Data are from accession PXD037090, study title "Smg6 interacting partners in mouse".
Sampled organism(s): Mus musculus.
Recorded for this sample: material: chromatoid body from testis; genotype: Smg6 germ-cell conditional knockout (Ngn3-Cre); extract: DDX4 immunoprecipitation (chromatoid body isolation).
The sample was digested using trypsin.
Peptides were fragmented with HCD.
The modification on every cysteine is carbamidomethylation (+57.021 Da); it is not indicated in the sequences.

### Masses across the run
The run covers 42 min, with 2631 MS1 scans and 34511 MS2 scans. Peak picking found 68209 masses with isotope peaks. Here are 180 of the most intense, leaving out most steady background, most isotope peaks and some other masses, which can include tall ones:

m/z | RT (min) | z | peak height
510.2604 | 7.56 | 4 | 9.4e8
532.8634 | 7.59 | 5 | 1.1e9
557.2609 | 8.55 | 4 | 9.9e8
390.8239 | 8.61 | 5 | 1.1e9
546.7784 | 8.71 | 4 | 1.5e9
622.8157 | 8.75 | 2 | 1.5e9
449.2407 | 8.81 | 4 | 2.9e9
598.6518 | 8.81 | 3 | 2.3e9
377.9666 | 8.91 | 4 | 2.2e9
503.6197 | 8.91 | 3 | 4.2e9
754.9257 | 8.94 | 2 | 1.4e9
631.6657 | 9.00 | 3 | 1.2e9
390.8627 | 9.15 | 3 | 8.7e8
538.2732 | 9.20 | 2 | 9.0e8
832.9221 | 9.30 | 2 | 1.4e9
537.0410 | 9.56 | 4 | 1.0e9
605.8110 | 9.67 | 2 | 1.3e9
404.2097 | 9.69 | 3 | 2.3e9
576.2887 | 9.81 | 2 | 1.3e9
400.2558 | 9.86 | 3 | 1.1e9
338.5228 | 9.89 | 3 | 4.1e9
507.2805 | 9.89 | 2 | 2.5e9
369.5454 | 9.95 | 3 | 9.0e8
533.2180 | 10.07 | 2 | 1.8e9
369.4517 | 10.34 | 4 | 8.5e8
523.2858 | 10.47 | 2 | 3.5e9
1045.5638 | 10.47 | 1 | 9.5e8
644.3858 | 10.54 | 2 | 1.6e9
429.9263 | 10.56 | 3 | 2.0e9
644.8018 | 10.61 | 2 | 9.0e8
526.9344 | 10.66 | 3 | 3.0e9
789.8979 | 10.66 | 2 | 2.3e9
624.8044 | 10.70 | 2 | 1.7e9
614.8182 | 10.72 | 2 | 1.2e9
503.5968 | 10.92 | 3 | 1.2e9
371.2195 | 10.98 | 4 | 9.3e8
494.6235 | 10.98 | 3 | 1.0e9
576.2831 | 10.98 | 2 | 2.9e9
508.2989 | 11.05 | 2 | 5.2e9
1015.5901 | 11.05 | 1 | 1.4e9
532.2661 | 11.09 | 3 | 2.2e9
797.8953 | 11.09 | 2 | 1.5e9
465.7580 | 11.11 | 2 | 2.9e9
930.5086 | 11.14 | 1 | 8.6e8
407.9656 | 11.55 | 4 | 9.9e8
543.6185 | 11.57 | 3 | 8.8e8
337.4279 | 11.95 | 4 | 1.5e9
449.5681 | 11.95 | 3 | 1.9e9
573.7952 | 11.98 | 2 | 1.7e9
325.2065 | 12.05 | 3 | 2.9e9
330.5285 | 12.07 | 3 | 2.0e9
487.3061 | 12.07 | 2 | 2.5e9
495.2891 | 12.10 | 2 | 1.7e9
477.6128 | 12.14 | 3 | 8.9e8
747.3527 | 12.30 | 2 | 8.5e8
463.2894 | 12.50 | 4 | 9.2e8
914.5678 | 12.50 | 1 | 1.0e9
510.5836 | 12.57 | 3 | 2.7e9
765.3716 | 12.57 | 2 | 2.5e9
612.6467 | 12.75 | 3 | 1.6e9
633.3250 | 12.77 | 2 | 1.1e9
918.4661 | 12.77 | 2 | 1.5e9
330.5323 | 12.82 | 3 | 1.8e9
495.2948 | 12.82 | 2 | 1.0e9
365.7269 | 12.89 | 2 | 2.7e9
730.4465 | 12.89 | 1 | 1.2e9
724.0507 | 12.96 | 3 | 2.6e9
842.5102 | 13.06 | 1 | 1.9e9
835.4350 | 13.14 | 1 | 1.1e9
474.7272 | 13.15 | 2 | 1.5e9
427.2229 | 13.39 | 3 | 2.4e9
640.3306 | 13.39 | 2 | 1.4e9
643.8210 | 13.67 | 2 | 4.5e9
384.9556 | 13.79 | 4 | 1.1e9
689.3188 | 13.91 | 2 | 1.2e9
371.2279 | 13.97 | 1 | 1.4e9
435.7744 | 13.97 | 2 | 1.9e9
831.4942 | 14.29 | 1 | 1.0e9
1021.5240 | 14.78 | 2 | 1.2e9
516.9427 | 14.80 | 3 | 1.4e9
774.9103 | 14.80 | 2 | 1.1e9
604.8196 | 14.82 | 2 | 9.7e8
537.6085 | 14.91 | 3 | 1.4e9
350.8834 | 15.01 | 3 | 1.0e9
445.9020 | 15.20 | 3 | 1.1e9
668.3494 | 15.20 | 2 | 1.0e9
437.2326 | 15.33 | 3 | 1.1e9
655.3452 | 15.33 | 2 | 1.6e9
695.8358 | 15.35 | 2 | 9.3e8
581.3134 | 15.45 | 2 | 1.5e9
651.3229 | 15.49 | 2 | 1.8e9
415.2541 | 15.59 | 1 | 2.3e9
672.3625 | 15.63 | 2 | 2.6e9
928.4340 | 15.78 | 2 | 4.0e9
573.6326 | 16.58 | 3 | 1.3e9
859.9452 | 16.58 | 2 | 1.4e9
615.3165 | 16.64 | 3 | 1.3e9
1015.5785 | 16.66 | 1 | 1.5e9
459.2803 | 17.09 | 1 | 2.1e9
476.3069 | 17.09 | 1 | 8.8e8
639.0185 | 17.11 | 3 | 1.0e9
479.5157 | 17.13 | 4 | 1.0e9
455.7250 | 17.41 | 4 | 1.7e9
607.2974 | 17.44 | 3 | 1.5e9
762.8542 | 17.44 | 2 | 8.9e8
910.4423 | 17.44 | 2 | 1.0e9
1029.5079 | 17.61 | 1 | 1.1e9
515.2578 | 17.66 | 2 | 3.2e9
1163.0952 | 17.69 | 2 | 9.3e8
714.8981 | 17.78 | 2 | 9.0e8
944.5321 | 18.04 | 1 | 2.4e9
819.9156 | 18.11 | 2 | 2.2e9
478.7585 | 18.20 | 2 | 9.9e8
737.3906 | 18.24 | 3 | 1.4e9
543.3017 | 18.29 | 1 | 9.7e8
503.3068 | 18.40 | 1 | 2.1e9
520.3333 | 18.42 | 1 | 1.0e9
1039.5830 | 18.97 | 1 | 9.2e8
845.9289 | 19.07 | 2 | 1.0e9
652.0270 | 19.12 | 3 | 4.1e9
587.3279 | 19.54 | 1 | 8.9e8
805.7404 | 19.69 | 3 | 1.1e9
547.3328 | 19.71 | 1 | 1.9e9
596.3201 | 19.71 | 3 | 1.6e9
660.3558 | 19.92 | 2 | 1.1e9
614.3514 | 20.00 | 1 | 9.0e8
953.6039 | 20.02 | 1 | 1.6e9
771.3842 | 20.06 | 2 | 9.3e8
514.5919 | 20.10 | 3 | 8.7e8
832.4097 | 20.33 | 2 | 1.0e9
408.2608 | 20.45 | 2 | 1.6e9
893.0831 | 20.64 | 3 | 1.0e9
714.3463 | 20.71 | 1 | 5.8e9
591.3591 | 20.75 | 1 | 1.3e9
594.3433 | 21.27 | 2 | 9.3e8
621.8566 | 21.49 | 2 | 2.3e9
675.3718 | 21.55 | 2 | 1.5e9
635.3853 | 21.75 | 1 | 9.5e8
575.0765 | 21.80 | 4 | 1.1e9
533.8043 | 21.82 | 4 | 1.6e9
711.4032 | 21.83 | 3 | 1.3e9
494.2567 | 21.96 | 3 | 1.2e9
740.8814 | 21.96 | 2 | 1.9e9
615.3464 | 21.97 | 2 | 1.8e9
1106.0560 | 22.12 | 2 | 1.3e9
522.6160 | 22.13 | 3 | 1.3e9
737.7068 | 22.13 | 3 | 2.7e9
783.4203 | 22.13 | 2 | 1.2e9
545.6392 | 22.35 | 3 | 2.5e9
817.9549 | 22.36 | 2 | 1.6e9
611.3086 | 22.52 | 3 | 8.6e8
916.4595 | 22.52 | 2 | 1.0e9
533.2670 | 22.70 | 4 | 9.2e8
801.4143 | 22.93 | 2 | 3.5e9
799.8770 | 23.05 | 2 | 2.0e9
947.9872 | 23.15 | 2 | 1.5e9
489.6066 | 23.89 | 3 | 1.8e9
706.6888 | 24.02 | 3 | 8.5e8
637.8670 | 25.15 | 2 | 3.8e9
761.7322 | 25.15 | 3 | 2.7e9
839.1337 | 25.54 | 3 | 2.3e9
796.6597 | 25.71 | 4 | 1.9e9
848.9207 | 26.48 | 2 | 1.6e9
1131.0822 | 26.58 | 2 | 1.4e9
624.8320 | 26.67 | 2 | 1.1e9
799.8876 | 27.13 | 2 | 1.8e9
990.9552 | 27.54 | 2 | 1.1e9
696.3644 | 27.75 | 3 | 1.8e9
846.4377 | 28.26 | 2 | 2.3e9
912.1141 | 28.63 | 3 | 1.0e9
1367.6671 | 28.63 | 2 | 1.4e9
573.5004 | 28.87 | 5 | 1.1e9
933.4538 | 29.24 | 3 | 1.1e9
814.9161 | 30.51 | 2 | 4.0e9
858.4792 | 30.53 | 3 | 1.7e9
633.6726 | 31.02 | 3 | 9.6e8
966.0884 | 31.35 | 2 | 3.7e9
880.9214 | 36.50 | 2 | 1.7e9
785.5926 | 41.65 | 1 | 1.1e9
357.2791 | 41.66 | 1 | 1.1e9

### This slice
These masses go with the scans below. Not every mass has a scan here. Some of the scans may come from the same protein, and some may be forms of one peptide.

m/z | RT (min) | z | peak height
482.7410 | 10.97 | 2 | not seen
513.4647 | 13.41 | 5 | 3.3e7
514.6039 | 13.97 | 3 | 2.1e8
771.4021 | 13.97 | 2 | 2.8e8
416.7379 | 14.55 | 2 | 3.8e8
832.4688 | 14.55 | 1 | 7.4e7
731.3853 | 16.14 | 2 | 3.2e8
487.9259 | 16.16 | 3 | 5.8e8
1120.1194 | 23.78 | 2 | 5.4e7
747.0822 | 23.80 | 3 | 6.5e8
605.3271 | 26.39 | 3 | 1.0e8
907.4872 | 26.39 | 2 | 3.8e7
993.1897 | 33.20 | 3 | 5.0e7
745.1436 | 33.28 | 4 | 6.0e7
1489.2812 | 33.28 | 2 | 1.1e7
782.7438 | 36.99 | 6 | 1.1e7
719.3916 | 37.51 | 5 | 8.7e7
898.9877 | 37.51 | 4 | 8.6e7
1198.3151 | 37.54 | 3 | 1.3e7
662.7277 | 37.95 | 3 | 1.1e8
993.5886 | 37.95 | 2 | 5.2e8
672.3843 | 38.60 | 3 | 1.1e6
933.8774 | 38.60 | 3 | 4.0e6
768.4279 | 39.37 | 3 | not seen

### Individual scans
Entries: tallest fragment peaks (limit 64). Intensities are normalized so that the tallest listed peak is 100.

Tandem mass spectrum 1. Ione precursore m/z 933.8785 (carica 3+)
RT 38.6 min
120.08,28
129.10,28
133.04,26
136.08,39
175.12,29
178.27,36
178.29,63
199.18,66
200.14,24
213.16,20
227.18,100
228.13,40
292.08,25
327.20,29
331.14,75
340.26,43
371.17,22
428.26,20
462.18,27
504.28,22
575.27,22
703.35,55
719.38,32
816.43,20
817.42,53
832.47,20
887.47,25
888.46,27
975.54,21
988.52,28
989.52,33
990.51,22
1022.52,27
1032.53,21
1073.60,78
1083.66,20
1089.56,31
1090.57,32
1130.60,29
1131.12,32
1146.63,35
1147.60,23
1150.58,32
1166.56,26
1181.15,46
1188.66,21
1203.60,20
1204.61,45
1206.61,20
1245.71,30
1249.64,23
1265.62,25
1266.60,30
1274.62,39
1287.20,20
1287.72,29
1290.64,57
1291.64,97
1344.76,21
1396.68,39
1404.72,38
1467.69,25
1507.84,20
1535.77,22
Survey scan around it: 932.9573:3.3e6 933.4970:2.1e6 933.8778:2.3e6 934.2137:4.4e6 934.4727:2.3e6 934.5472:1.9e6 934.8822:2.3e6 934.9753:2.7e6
What each peak is: 120.08 is immonium F | 136.08 is immonium Y | 175.12 is y_1 | 199.18 is a_2 | 227.18 is b_2 | 340.26 is b_3 | 428.26 is y_4 | 719.38 is y_7 | 832.47 is y_8 | 975.54 is y_17(2+) | 1073.60 is y_19(2+) | 1146.63 is y_10 | 1181.15 is y_21(2+) | 1245.71 is y_11 | 1344.76 is y_12 | 1507.84 is y_13
Shortlist:
- IIIVTNPVDILTYVVWKISGFPVGR - 99%
Likely interfering peptide: AVCMLSNTTAIAEAWAR (2+), giving 331.14 is b_3 | 462.18 is b_4 | 575.27 is b_5 | 703.35 is y_6 | 816.43 is y_7 | 887.47 is y_8 | 988.52 is y_9 | 1089.56 is y_10 | 1290.64 is y_12

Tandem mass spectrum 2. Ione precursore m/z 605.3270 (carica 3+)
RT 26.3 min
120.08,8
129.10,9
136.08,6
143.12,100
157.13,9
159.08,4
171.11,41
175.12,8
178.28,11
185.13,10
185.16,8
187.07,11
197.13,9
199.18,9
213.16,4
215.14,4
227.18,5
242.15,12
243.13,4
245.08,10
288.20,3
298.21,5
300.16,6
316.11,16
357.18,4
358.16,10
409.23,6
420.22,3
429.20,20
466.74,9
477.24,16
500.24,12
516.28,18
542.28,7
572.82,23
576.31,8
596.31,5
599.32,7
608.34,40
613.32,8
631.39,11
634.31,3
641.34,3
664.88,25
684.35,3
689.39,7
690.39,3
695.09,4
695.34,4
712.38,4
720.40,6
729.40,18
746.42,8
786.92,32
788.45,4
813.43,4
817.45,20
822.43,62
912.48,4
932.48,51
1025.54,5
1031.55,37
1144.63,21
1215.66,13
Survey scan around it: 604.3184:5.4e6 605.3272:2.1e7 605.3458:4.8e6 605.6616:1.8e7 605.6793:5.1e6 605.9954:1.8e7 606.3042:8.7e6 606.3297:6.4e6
What each peak is: 143.12 is a_2 | 157.13 is int. LA-CO | 159.08 is int. AD-CO | 171.11 is b_2 | 175.12 is y_1 | 185.13 is int. LA | 185.16 is int. LV-CO | 187.07 is int. AD | 213.16 is int. LV | 215.14 is int. EL-CO | 242.15 is b_3 | 243.13 is int. EL | 245.08 is int. DE | 288.20 is y_2 | 298.21 is int. LAL | 300.16 is int. LAD | 316.11 is int. ADE | 357.18 is b_4 | 358.16 is int. DEL | 409.23 is y_7(2+) | 429.20 is int. LADE | 466.74 is y_8(2+) | 516.28 is y_9(2+) | 572.82 is y_10(2+) | 599.32 is p-H2O(3+) | 608.34 is y_11(2+) | 631.39 is y_5 | 664.88 is y_12(2+) | 720.40 is y_13-H2O(2+) | 729.40 is y_13(2+) | 746.42 is y_6 | 786.92 is y_14(2+) | 813.43 is y_15-H2O(2+) | 817.45 is y_7 | 822.43 is y_15(2+) | 932.48 is y_8 | 1031.55 is y_9 | 1144.63 is y_10 | 1215.66 is y_11
Shortlist:
- GLADELALVDADTNKLR - 99%

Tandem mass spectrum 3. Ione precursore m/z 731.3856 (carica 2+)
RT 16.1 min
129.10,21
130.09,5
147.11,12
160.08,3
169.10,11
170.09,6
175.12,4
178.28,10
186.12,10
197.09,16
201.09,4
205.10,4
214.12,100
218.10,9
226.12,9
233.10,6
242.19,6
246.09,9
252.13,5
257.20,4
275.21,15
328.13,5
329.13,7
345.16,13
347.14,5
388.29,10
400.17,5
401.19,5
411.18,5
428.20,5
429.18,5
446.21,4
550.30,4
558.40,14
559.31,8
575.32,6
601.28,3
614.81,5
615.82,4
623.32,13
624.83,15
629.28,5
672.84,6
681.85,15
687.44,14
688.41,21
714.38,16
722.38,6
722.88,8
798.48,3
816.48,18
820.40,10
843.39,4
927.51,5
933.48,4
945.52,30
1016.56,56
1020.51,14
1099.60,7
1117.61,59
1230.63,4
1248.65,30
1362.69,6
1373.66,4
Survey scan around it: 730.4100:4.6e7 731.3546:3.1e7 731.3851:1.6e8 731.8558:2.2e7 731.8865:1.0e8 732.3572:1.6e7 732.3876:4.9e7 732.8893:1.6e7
What each peak is: 129.10 is y_1-H2O | 130.09 is y_1-NH3 | 147.11 is y_1 | 186.12 is a_2 | 197.09 is b_2-NH3 | 201.09 is int. AE | 205.10 is int. MT-CO | 214.12 is b_2 | 218.10 is int. NM-CO | 233.10 is int. MT | 242.19 is int. LK | 246.09 is int. NM | 257.20 is y_2-H2O | 275.21 is y_2 | 328.13 is b_3-NH3 | 329.13 is int. NMT-H2O | 345.16 is b_3 | 347.14 is int. NMT | 388.29 is y_3 | 428.20 is b_4-H2O | 429.18 is b_4-NH3 | 446.21 is b_4 | 550.30 is y_10-H2O(2+) | 558.40 is y_5 | 559.31 is y_10(2+) | 615.82 is y_11-H2O(2+) | 624.83 is y_11(2+) | 672.84 is y_12-H2O(2+) | 681.85 is y_12(2+) | 687.44 is y_6 | 722.38 is p-H2O(2+) | 722.88 is p-NH3(2+) | 798.48 is y_7-H2O | 816.48 is y_7 | 927.51 is y_8-H2O | 945.52 is y_8 | 1016.56 is y_9 | 1099.60 is y_10-H2O | 1117.61 is y_10 | 1230.63 is y_11-H2O | 1248.65 is y_11 | 1362.69 is y_12
Shortlist:
- VNMTAEEEGLLKK - 99%

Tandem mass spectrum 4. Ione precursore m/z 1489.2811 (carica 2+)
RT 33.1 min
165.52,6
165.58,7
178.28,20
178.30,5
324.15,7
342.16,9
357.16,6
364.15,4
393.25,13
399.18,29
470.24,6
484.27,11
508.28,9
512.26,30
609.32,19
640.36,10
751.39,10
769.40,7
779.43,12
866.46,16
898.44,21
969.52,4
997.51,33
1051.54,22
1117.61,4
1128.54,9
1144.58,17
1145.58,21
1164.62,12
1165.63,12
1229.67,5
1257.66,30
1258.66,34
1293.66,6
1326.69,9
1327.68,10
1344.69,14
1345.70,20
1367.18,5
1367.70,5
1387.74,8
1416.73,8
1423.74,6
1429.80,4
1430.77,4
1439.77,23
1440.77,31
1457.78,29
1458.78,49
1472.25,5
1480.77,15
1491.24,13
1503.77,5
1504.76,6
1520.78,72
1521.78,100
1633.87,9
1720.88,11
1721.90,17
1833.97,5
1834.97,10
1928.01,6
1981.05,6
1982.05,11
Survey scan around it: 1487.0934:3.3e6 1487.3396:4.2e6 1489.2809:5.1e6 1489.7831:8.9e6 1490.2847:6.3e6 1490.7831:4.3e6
What each peak is: 324.15 is b_3-H2O | 342.16 is b_3 | 357.16 is int. PCV | 364.15 is int. TDF | 393.25 is y_3 | 399.18 is b_4 | 470.24 is int. IPCV | 484.27 is a_5 | 508.28 is y_4 | 512.26 is b_5 | 609.32 is y_5 | 640.36 is b_6 | 751.39 is b_7-H2O | 769.40 is b_7 | 779.43 is y_7 | 866.46 is y_8 | 898.44 is b_8 | 969.52 is a_9 | 997.51 is b_9 | 1051.54 is y_10 | 1144.58 is b_10 | 1145.58 is b_10 iso1 | 1164.62 is y_11 | 1165.63 is y_11 iso1 | 1229.67 is a_11 | 1257.66 is b_11 | 1258.66 is b_11 iso1 | 1326.69 is b_12-H2O | 1327.68 is b_12-H2O iso1 | 1344.69 is b_12 | 1345.70 is b_12 iso1 | 1439.77 is b_13-H2O | 1440.77 is b_13-H2O iso1 | 1457.78 is b_13 | 1458.78 is b_13 iso1 | 1480.77 is p-NH3(2+) | 1520.78 is y_14 | 1521.78 is y_14 iso1 | 1633.87 is y_15 | 1720.88 is y_16 | 1721.90 is y_16 iso1 | 1833.97 is y_17 | 1834.97 is y_17 iso1 | 1981.05 is y_18 | 1982.05 is y_18 iso1
Shortlist:
- GFHGIKEEVFLSIPCVLGQSGITDFVK - 99%

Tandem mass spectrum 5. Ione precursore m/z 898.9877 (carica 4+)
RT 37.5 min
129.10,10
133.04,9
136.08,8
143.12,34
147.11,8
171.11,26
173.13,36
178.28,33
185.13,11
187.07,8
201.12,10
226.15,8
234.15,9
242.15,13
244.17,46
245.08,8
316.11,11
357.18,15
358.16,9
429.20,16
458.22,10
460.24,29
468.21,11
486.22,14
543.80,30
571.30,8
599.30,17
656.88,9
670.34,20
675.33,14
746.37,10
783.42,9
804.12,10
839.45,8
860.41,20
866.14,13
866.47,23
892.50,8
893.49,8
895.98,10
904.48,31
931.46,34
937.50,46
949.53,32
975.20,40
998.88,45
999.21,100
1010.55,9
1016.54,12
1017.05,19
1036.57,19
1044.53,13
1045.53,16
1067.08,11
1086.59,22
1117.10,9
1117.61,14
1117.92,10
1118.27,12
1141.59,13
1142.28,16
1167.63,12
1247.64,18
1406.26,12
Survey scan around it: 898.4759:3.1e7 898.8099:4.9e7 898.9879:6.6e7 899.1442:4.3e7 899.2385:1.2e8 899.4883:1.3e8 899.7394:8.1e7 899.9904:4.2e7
Compared with scan 2, the neutral mass is about 1778.96 Da heavier. Recurring here: scan 2's b_2, b_3 and b_4.
What each peak is: 129.10 is y_1-H2O | 143.12 is a_2 | 147.11 is y_1 | 171.11 is b_2 | 173.13 is int. SL-CO | 185.13 is int. LA | 187.07 is int. AD | 201.12 is int. SL | 226.15 is y_2-H2O | 242.15 is b_3 | 244.17 is y_2 | 245.08 is int. DE | 316.11 is int. ADE | 357.18 is b_4 | 358.16 is int. DEL | 429.20 is int. LADE | 458.22 is a_5 | 468.21 is b_5-H2O | 486.22 is b_5 | 543.80 is y_10(2+) | 571.30 is a_6 | 599.30 is b_6 | 656.88 is y_12(2+) | 670.34 is b_7 | 783.42 is b_8 | 804.12 is y_22(3+) | 866.14 is y_24(3+) | 866.47 is y_24(3+) iso1 | 892.50 is y_8 | 904.48 is y_25(3+) | 937.50 is y_26(3+) | 949.53 is y_9 | 975.20 is y_27(3+) | 998.88 is y_28(3+) | 999.21 is y_28(3+) iso1 | 1036.57 is y_29(3+) | 1086.59 is y_10 | 1117.92 is y_31(3+)
Shortlist:
- GLADELALVDADTNKLRGEALDLLHGSLFLSTPK - 90%

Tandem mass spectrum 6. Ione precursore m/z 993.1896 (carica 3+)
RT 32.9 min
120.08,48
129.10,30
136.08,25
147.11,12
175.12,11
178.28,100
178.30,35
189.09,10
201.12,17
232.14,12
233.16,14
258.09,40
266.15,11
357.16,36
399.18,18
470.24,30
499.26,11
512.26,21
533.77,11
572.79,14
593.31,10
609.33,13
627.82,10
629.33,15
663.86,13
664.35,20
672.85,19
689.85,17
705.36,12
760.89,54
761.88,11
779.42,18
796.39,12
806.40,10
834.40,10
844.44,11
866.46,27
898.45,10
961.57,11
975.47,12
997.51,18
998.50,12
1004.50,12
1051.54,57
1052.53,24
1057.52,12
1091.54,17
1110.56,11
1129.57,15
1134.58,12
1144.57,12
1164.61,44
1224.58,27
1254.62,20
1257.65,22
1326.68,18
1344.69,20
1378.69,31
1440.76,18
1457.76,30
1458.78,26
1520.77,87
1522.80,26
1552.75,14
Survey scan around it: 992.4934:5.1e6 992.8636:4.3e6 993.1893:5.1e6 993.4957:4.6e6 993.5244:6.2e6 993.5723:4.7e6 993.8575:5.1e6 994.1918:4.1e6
Same neutral mass as scan 4, at another charge and at about the same time. Shared peaks include scan 4's b_12, b_13, y_5, y_7, y_8, y_10, y_11 and y_14.
What each peak is: 120.08 is immonium F | 129.10 is y_1-H2O | 147.11 is y_1 | 201.12 is int. LS | 258.09 is int. PC | 357.16 is int. PCV | 399.18 is b_4 | 470.24 is int. IPCV | 499.26 is b_9(2+) | 512.26 is b_5 | 572.79 is b_10(2+) | 609.33 is y_5 | 629.33 is b_11(2+) | 663.86 is b_12-H2O(2+) | 664.35 is b_12-NH3(2+) | 672.85 is b_12(2+) | 760.89 is y_14(2+) | 779.42 is y_7 | 866.46 is y_8 | 898.45 is b_8 | 997.51 is b_9 | 1051.54 is y_10 | 1091.54 is b_20-NH3(2+) | 1144.57 is b_10 | 1164.61 is y_11 | 1257.65 is b_11 | 1326.68 is b_12-H2O | 1344.69 is b_12 | 1440.76 is b_13-NH3 | 1457.76 is b_13 | 1520.77 is y_14
Shortlist:
- GFHGIKEEVFLSIPCVLGQSGITDFVK - 99%

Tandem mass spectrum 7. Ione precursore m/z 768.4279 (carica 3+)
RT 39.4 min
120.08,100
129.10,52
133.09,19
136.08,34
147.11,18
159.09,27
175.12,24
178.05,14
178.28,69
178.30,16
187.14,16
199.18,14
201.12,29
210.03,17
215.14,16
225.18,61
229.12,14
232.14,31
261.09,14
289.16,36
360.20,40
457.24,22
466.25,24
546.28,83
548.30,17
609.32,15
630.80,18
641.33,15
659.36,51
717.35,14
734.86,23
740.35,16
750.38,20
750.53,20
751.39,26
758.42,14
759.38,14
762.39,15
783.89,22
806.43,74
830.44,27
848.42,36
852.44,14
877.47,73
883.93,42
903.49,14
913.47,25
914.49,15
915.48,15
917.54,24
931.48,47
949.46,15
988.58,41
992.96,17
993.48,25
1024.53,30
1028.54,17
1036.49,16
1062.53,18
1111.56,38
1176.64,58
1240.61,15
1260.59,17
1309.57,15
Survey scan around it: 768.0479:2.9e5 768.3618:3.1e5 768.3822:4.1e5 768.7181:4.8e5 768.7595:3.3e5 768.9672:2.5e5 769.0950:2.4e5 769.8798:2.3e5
What each peak is: 129.10 is y_1-H2O | 147.11 is y_1 | 187.14 is y_3(2+) | 758.42 is b_7 | 917.54 is y_8 | 988.58 is y_9 | 1028.54 is b_10 | 1176.64 is y_11
Shortlist:
- CKITVVGVGNVGMACAISILLK - 90%
Likely interfering peptide: DRLSASSLTMESFAFLWAGGR (3+), giving 175.12 is y_1 | 232.14 is y_2 | 289.16 is y_3 | 360.20 is y_4 | 546.28 is y_5 | 659.36 is y_6 | 717.35 is b_7 | 806.43 is y_7 | 830.44 is b_8 | 877.47 is y_8 | 931.48 is b_9 | 1024.53 is y_9 | 1062.53 is b_10 | 1111.56 is y_10 | 1240.61 is y_11

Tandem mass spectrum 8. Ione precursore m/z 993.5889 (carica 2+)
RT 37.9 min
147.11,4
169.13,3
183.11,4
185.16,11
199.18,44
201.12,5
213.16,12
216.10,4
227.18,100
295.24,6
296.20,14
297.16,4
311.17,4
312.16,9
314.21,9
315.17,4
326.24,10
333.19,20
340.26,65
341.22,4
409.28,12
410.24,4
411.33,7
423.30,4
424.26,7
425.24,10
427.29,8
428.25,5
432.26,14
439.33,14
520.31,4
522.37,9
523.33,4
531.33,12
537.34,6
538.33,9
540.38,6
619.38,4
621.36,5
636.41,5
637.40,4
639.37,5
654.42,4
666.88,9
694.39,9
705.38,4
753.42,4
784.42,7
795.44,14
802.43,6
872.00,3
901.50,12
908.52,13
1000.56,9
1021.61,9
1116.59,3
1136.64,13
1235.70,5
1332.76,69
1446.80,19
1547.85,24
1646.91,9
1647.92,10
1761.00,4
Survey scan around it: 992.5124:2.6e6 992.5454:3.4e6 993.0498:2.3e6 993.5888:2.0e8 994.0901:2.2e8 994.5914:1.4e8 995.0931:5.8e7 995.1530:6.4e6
Against scan 1, this peptide measures about 813.45 Da lighter. Recurring here: scan 1's b_2 and b_3. Shifted by that mass, divided by the ion's charge: scan 1's y_11 to 432.26 (y_3 here), y_13 to 694.39 (y_5 here), y_19(2+) to 666.88 (y_11(2+) here).
What each peak is: 147.11 is y_1 | 183.11 is int. VT-H2O | 185.16 is int. IV-CO | 199.18 is a_2 | 201.12 is int. VT | 213.16 is int. IV | 216.10 is int. TN | 227.18 is b_2 | 296.20 is int. IVT-H2O | 297.16 is int. VTN-H2O | 311.17 is int. NPV | 312.16 is int. PVD | 314.21 is int. IVT | 315.17 is int. VTN | 326.24 is int. IIV | 333.19 is y_2 | 340.26 is b_3 | 411.33 is a_4 | 425.24 is int. PVDI | 427.29 is int. IIVT | 428.25 is int. IVTN | 432.26 is y_3 | 439.33 is b_4 | 522.37 is b_5-H2O | 531.33 is y_4 | 538.33 is int. PVDIL | 540.38 is b_5 | 636.41 is b_6-H2O | 639.37 is int. PVDILT | 654.42 is b_6 | 666.88 is y_11(2+) | 694.39 is y_5 | 795.44 is y_6 | 872.00 is y_15-NH3(2+) | 908.52 is y_7 | 1021.61 is y_8 | 1136.64 is y_9 | 1235.70 is y_10 | 1332.76 is y_11 | 1446.80 is y_12 | 1547.85 is y_13 | 1646.91 is y_14 | 1647.92 is y_14 iso1
Shortlist:
- IIIVTNPVDILTYVVWK - 99%

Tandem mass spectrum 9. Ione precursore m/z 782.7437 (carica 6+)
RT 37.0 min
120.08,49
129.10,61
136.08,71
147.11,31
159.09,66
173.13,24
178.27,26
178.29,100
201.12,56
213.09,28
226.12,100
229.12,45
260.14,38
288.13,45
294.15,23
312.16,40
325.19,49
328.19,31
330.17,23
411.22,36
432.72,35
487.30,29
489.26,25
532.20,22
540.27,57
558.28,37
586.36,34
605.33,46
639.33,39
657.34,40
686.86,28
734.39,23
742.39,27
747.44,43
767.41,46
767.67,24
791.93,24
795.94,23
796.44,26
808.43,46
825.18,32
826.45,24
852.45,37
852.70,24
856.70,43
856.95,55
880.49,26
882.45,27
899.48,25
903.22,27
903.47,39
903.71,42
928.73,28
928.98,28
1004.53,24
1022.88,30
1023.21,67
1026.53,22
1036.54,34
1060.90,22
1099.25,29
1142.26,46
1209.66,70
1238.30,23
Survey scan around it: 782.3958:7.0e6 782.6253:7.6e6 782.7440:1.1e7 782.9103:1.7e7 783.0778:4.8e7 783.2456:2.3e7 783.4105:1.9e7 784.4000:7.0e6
What each peak is: none
Shortlist: no peptide assigned

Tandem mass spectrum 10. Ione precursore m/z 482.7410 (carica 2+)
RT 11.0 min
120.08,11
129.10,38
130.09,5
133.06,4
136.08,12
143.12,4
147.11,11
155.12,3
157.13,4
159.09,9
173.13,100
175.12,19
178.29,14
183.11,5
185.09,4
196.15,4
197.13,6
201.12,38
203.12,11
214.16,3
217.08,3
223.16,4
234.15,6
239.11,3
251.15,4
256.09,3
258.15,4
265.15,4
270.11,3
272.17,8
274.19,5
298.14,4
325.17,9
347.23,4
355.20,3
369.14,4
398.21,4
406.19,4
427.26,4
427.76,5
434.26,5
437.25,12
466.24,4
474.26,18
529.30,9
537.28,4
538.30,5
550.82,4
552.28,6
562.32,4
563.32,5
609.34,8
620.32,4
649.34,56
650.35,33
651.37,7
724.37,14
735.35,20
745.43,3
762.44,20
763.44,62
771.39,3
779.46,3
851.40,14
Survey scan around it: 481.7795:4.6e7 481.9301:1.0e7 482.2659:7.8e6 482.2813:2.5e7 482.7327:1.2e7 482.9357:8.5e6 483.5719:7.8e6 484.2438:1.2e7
What each peak is: 136.08 is immonium Y | 173.13 is a_2 | 175.12 is y_1 | 183.11 is b_2-H2O | 201.12 is b_2 | 274.19 is y_2 | 298.14 is b_3-H2O | 325.17 is y_5(2+) | 437.25 is y_3 | 552.28 is y_4 | 649.34 is y_5 | 851.40 is y_7
Shortlist:
- LSDPDYVR - 99%

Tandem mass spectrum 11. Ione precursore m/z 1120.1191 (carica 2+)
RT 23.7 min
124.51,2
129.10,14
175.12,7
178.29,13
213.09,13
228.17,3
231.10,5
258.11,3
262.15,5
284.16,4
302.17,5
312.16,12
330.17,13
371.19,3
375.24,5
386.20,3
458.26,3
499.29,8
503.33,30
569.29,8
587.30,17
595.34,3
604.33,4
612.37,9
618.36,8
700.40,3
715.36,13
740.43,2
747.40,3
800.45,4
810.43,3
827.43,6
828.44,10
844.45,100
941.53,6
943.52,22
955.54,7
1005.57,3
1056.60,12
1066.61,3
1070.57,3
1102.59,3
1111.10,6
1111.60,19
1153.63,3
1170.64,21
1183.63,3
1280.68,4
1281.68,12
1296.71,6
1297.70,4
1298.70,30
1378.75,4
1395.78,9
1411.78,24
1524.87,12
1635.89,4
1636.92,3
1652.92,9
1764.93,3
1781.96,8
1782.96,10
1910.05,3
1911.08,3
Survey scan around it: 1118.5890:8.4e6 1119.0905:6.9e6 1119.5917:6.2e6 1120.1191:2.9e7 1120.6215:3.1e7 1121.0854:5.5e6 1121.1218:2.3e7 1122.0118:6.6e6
What each peak is: 175.12 is y_1 | 213.09 is b_2-H2O | 228.17 is int. VK | 231.10 is b_2 | 258.11 is int. EQ | 262.15 is y_2 | 302.17 is a_3 | 312.16 is b_3-H2O | 330.17 is b_3 | 371.19 is int. EQL | 375.24 is y_3 | 386.20 is int. KEQ | 458.26 is b_4 | 499.29 is int. KEQL | 503.33 is y_4 | 569.29 is b_5-H2O | 587.30 is b_5 | 618.36 is y_5 | 715.36 is b_6 | 747.40 is y_6 | 800.45 is a_7 | 810.43 is b_7-H2O | 827.43 is y_7-NH3 | 828.44 is b_7 | 844.45 is y_7 | 941.53 is b_8 | 943.52 is y_8 | 955.54 is y_16(2+) | 1056.60 is y_9 | 1111.10 is p-H2O(2+) | 1111.60 is p-NH3(2+) | 1153.63 is y_10-NH3 | 1170.64 is y_10 | 1183.63 is b_10 | 1280.68 is y_11-H2O | 1281.68 is y_11-NH3 | 1296.71 is b_11 | 1298.70 is y_11 | 1378.75 is b_12-NH3 | 1395.78 is b_12 | 1411.78 is y_12 | 1524.87 is y_13 | 1635.89 is y_14-NH3 | 1652.92 is y_14 | 1781.96 is y_15 | 1782.96 is y_15 iso1 | 1910.05 is y_16
Shortlist:
- [+42.0106]-STVKEQLIQNLVPEDKLSR - 99%

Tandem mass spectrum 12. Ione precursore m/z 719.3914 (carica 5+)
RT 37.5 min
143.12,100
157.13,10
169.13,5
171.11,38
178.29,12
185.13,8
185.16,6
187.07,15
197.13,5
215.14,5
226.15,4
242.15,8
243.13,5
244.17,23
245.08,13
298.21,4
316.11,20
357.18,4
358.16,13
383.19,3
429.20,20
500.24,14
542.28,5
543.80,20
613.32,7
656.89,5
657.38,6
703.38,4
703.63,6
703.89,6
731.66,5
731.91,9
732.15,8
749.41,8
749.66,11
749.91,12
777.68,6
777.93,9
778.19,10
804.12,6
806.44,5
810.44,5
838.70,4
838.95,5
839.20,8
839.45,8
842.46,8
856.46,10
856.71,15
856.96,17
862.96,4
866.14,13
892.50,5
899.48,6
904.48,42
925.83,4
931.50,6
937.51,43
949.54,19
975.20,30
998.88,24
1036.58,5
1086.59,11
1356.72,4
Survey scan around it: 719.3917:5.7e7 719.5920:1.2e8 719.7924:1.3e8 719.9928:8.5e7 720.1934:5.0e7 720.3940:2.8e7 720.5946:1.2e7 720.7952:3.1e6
Same neutral mass as scan 5, in a different charge state and at about the same time. Shared peaks include that scan's y_12(2+), y_22(3+), y_24(3+), y_25(3+), y_26(3+), y_27(3+), y_28(3+) and y_29(3+).
What each peak is: 143.12 is a_2 | 157.13 is int. LA-CO | 171.11 is b_2 | 185.13 is int. LA | 187.07 is int. AD | 215.14 is int. EL-CO | 226.15 is y_2-H2O | 242.15 is b_3 | 243.13 is int. EL | 244.17 is y_2 | 245.08 is int. DE | 298.21 is int. LAL | 316.11 is int. ADE | 357.18 is b_4 | 358.16 is int. DEL | 429.20 is int. LADE | 543.80 is y_10(2+) | 656.89 is y_12(2+) | 657.38 is y_12(2+) iso1 | 804.12 is y_22(3+) | 842.46 is y_23(3+) | 866.14 is y_24(3+) | 904.48 is y_25(3+) | 937.51 is y_26(3+) | 949.54 is y_9 | 975.20 is y_27(3+) | 998.88 is y_28(3+) | 1036.58 is y_29(3+) | 1086.59 is y_10
Shortlist:
- GLADELALVDADTNKLRGEALDLLHGSLFLSTPK - 99%

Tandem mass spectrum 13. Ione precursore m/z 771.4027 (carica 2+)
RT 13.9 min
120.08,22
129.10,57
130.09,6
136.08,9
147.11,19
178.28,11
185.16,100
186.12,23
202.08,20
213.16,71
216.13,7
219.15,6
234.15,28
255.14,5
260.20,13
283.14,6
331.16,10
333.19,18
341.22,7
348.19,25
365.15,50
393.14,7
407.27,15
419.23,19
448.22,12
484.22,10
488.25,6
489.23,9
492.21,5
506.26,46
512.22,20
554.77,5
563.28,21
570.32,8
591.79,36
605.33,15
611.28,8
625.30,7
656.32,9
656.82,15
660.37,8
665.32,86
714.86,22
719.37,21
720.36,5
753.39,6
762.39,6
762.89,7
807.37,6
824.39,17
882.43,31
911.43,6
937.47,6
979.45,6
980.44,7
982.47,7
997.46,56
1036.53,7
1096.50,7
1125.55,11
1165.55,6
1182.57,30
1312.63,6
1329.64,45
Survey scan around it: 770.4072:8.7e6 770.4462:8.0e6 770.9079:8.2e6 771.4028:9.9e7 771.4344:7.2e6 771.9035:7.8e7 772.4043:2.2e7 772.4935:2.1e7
What each peak is: 120.08 is immonium F | 129.10 is y_1-H2O | 130.09 is y_1-NH3 | 136.08 is immonium Y | 147.11 is y_1 | 185.16 is a_2 | 186.12 is int. GK | 202.08 is int. NS | 213.16 is b_2 | 216.13 is y_2-H2O | 234.15 is y_2 | 331.16 is y_3-NH3 | 333.19 is int. FGK | 348.19 is y_3 | 393.14 is int. DYN | 419.23 is y_4 | 448.22 is int. FGKD | 488.25 is y_5-H2O | 489.23 is y_5-NH3 | 492.21 is int. DYNV | 506.26 is y_5 | 554.77 is y_10-NH3(2+) | 563.28 is y_10(2+) | 591.79 is y_11(2+) | 605.33 is y_6 | 656.32 is y_12-H2O(2+) | 660.37 is b_6 | 665.32 is y_12(2+) | 714.86 is y_13(2+) | 719.37 is y_7 | 762.39 is p-H2O(2+) | 762.89 is p-NH3(2+) | 882.43 is y_8 | 937.47 is b_8 | 979.45 is y_9-H2O | 980.44 is y_9-NH3 | 997.46 is y_9 | 1125.55 is y_10 | 1165.55 is y_11-NH3 | 1182.57 is y_11 | 1329.64 is y_12
Shortlist:
- IVFGKDYNVSANSK - 99%

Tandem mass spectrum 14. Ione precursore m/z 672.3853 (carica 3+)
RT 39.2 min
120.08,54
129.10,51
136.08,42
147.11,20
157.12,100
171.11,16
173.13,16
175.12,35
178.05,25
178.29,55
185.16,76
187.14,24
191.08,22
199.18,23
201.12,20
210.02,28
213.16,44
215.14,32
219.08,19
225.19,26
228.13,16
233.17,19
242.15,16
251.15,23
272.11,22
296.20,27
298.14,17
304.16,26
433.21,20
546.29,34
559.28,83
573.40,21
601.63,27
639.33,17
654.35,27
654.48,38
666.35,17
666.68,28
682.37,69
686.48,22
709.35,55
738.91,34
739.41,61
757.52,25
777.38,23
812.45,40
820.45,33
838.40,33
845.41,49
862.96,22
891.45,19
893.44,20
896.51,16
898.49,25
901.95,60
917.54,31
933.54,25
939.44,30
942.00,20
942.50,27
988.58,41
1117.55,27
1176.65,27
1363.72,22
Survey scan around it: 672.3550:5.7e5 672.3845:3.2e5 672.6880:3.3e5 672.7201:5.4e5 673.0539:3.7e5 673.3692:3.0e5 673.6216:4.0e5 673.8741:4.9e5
Against scan 7, the neutral mass is about 288.13 Da lighter. The peaks in common include that scan's y_1, y_3(2+), y_8, y_9 and y_11.
What each peak is: 129.10 is y_1-H2O | 147.11 is y_1 | 187.14 is y_3(2+) | 215.14 is b_2 | 296.20 is b_3-H2O | 573.40 is y_5 | 686.48 is y_6 | 757.52 is y_7 | 896.51 is b_10 | 917.54 is y_8 | 988.58 is y_9 | 1176.65 is y_11
Shortlist:
- ITVVGVGNVGMACAISILLK - 90%

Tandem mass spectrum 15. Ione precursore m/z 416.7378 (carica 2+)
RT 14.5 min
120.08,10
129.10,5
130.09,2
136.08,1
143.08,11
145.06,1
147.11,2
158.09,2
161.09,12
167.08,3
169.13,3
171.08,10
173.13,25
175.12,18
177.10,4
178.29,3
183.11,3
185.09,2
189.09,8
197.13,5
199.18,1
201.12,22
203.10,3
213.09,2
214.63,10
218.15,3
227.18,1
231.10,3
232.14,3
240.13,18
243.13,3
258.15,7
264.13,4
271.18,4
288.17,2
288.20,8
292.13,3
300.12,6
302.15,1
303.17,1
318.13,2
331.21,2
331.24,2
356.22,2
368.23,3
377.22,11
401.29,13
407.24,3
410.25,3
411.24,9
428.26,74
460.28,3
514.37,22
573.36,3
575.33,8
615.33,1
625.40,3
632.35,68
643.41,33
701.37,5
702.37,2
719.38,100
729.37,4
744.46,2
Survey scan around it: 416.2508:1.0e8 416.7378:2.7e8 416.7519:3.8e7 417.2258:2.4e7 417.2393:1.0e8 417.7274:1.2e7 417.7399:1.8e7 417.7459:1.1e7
Compared with scan 1, this peptide measures about 1967.15 Da lighter. Recurring here: scan 1's y_1, y_4 and y_7.
What each peak is: 120.08 is immonium F | 145.06 is int. SG | 158.09 is y_1-NH3 | 169.13 is int. PV-CO | 173.13 is a_2 | 175.12 is y_1 | 183.11 is b_2-H2O | 197.13 is int. PV | 201.12 is b_2 | 214.63 is y_4(2+) | 232.14 is y_2 | 240.13 is b_3-H2O | 258.15 is b_3 | 288.17 is y_5(2+) | 292.13 is int. SGF | 302.15 is int. GFP | 331.21 is y_3 | 410.25 is y_4-H2O | 411.24 is y_4-NH3 | 428.26 is y_4 | 575.33 is y_5 | 615.33 is y_6-NH3 | 632.35 is y_6 | 701.37 is y_7-H2O | 719.38 is y_7
Shortlist:
- ISGFPVGR - 99%

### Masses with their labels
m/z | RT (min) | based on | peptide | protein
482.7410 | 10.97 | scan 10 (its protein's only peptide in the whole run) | LSDPDYVR | Dnah7b (rests on one peptide)
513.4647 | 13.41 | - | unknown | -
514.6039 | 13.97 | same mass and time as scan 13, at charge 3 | IVFGKDYNVSANSK | Ldhc
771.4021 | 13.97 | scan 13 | IVFGKDYNVSANSK | Ldhc
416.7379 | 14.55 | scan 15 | ISGFPVGR | Ldhc
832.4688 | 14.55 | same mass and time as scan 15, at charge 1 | ISGFPVGR | Ldhc
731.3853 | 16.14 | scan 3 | VNMTAEEEGLLKK | Ldhc
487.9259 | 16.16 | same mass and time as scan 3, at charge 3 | VNMTAEEEGLLKK | Ldhc
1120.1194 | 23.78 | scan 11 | [+42.0106]-STVKEQLIQNLVPEDKLSR | Ldhc
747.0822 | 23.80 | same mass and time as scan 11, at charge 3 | [+42.0106]-STVKEQLIQNLVPEDKLSR | Ldhc
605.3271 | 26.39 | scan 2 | GLADELALVDADTNKLR | Ldhc
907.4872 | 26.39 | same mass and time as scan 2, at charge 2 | GLADELALVDADTNKLR | Ldhc
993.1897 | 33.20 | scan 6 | GFHGIKEEVFLSIPCVLGQSGITDFVK | Ldhc
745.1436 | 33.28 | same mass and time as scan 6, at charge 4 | GFHGIKEEVFLSIPCVLGQSGITDFVK | Ldhc
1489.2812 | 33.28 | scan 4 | GFHGIKEEVFLSIPCVLGQSGITDFVK | Ldhc
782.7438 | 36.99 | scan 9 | unknown | -
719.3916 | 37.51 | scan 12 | GLADELALVDADTNKLRGEALDLLHGSLFLSTPK | Ldhc
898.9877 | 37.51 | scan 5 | GLADELALVDADTNKLRGEALDLLHGSLFLSTPK | Ldhc
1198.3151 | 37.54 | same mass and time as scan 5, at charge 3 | GLADELALVDADTNKLRGEALDLLHGSLFLSTPK | Ldhc
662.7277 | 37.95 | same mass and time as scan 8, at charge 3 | IIIVTNPVDILTYVVWK | Ldhc
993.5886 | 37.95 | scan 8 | IIIVTNPVDILTYVVWK | Ldhc
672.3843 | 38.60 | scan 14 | ITVVGVGNVGMACAISILLK | Ldhc
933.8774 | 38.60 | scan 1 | IIIVTNPVDILTYVVWKISGFPVGR | Ldhc
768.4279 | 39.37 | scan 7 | CKITVVGVGNVGMACAISILLK | Ldhc

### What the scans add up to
- Scans 1, 2, 3, 4, 5, 6, 7, 8, 11, 12, 13, 14 and 15: 11 peptides of L-lactate dehydrogenase C chain (Ldhc, P00342). These scans cover residues 2-90, 133-157 and 279-318 of its 332 residues.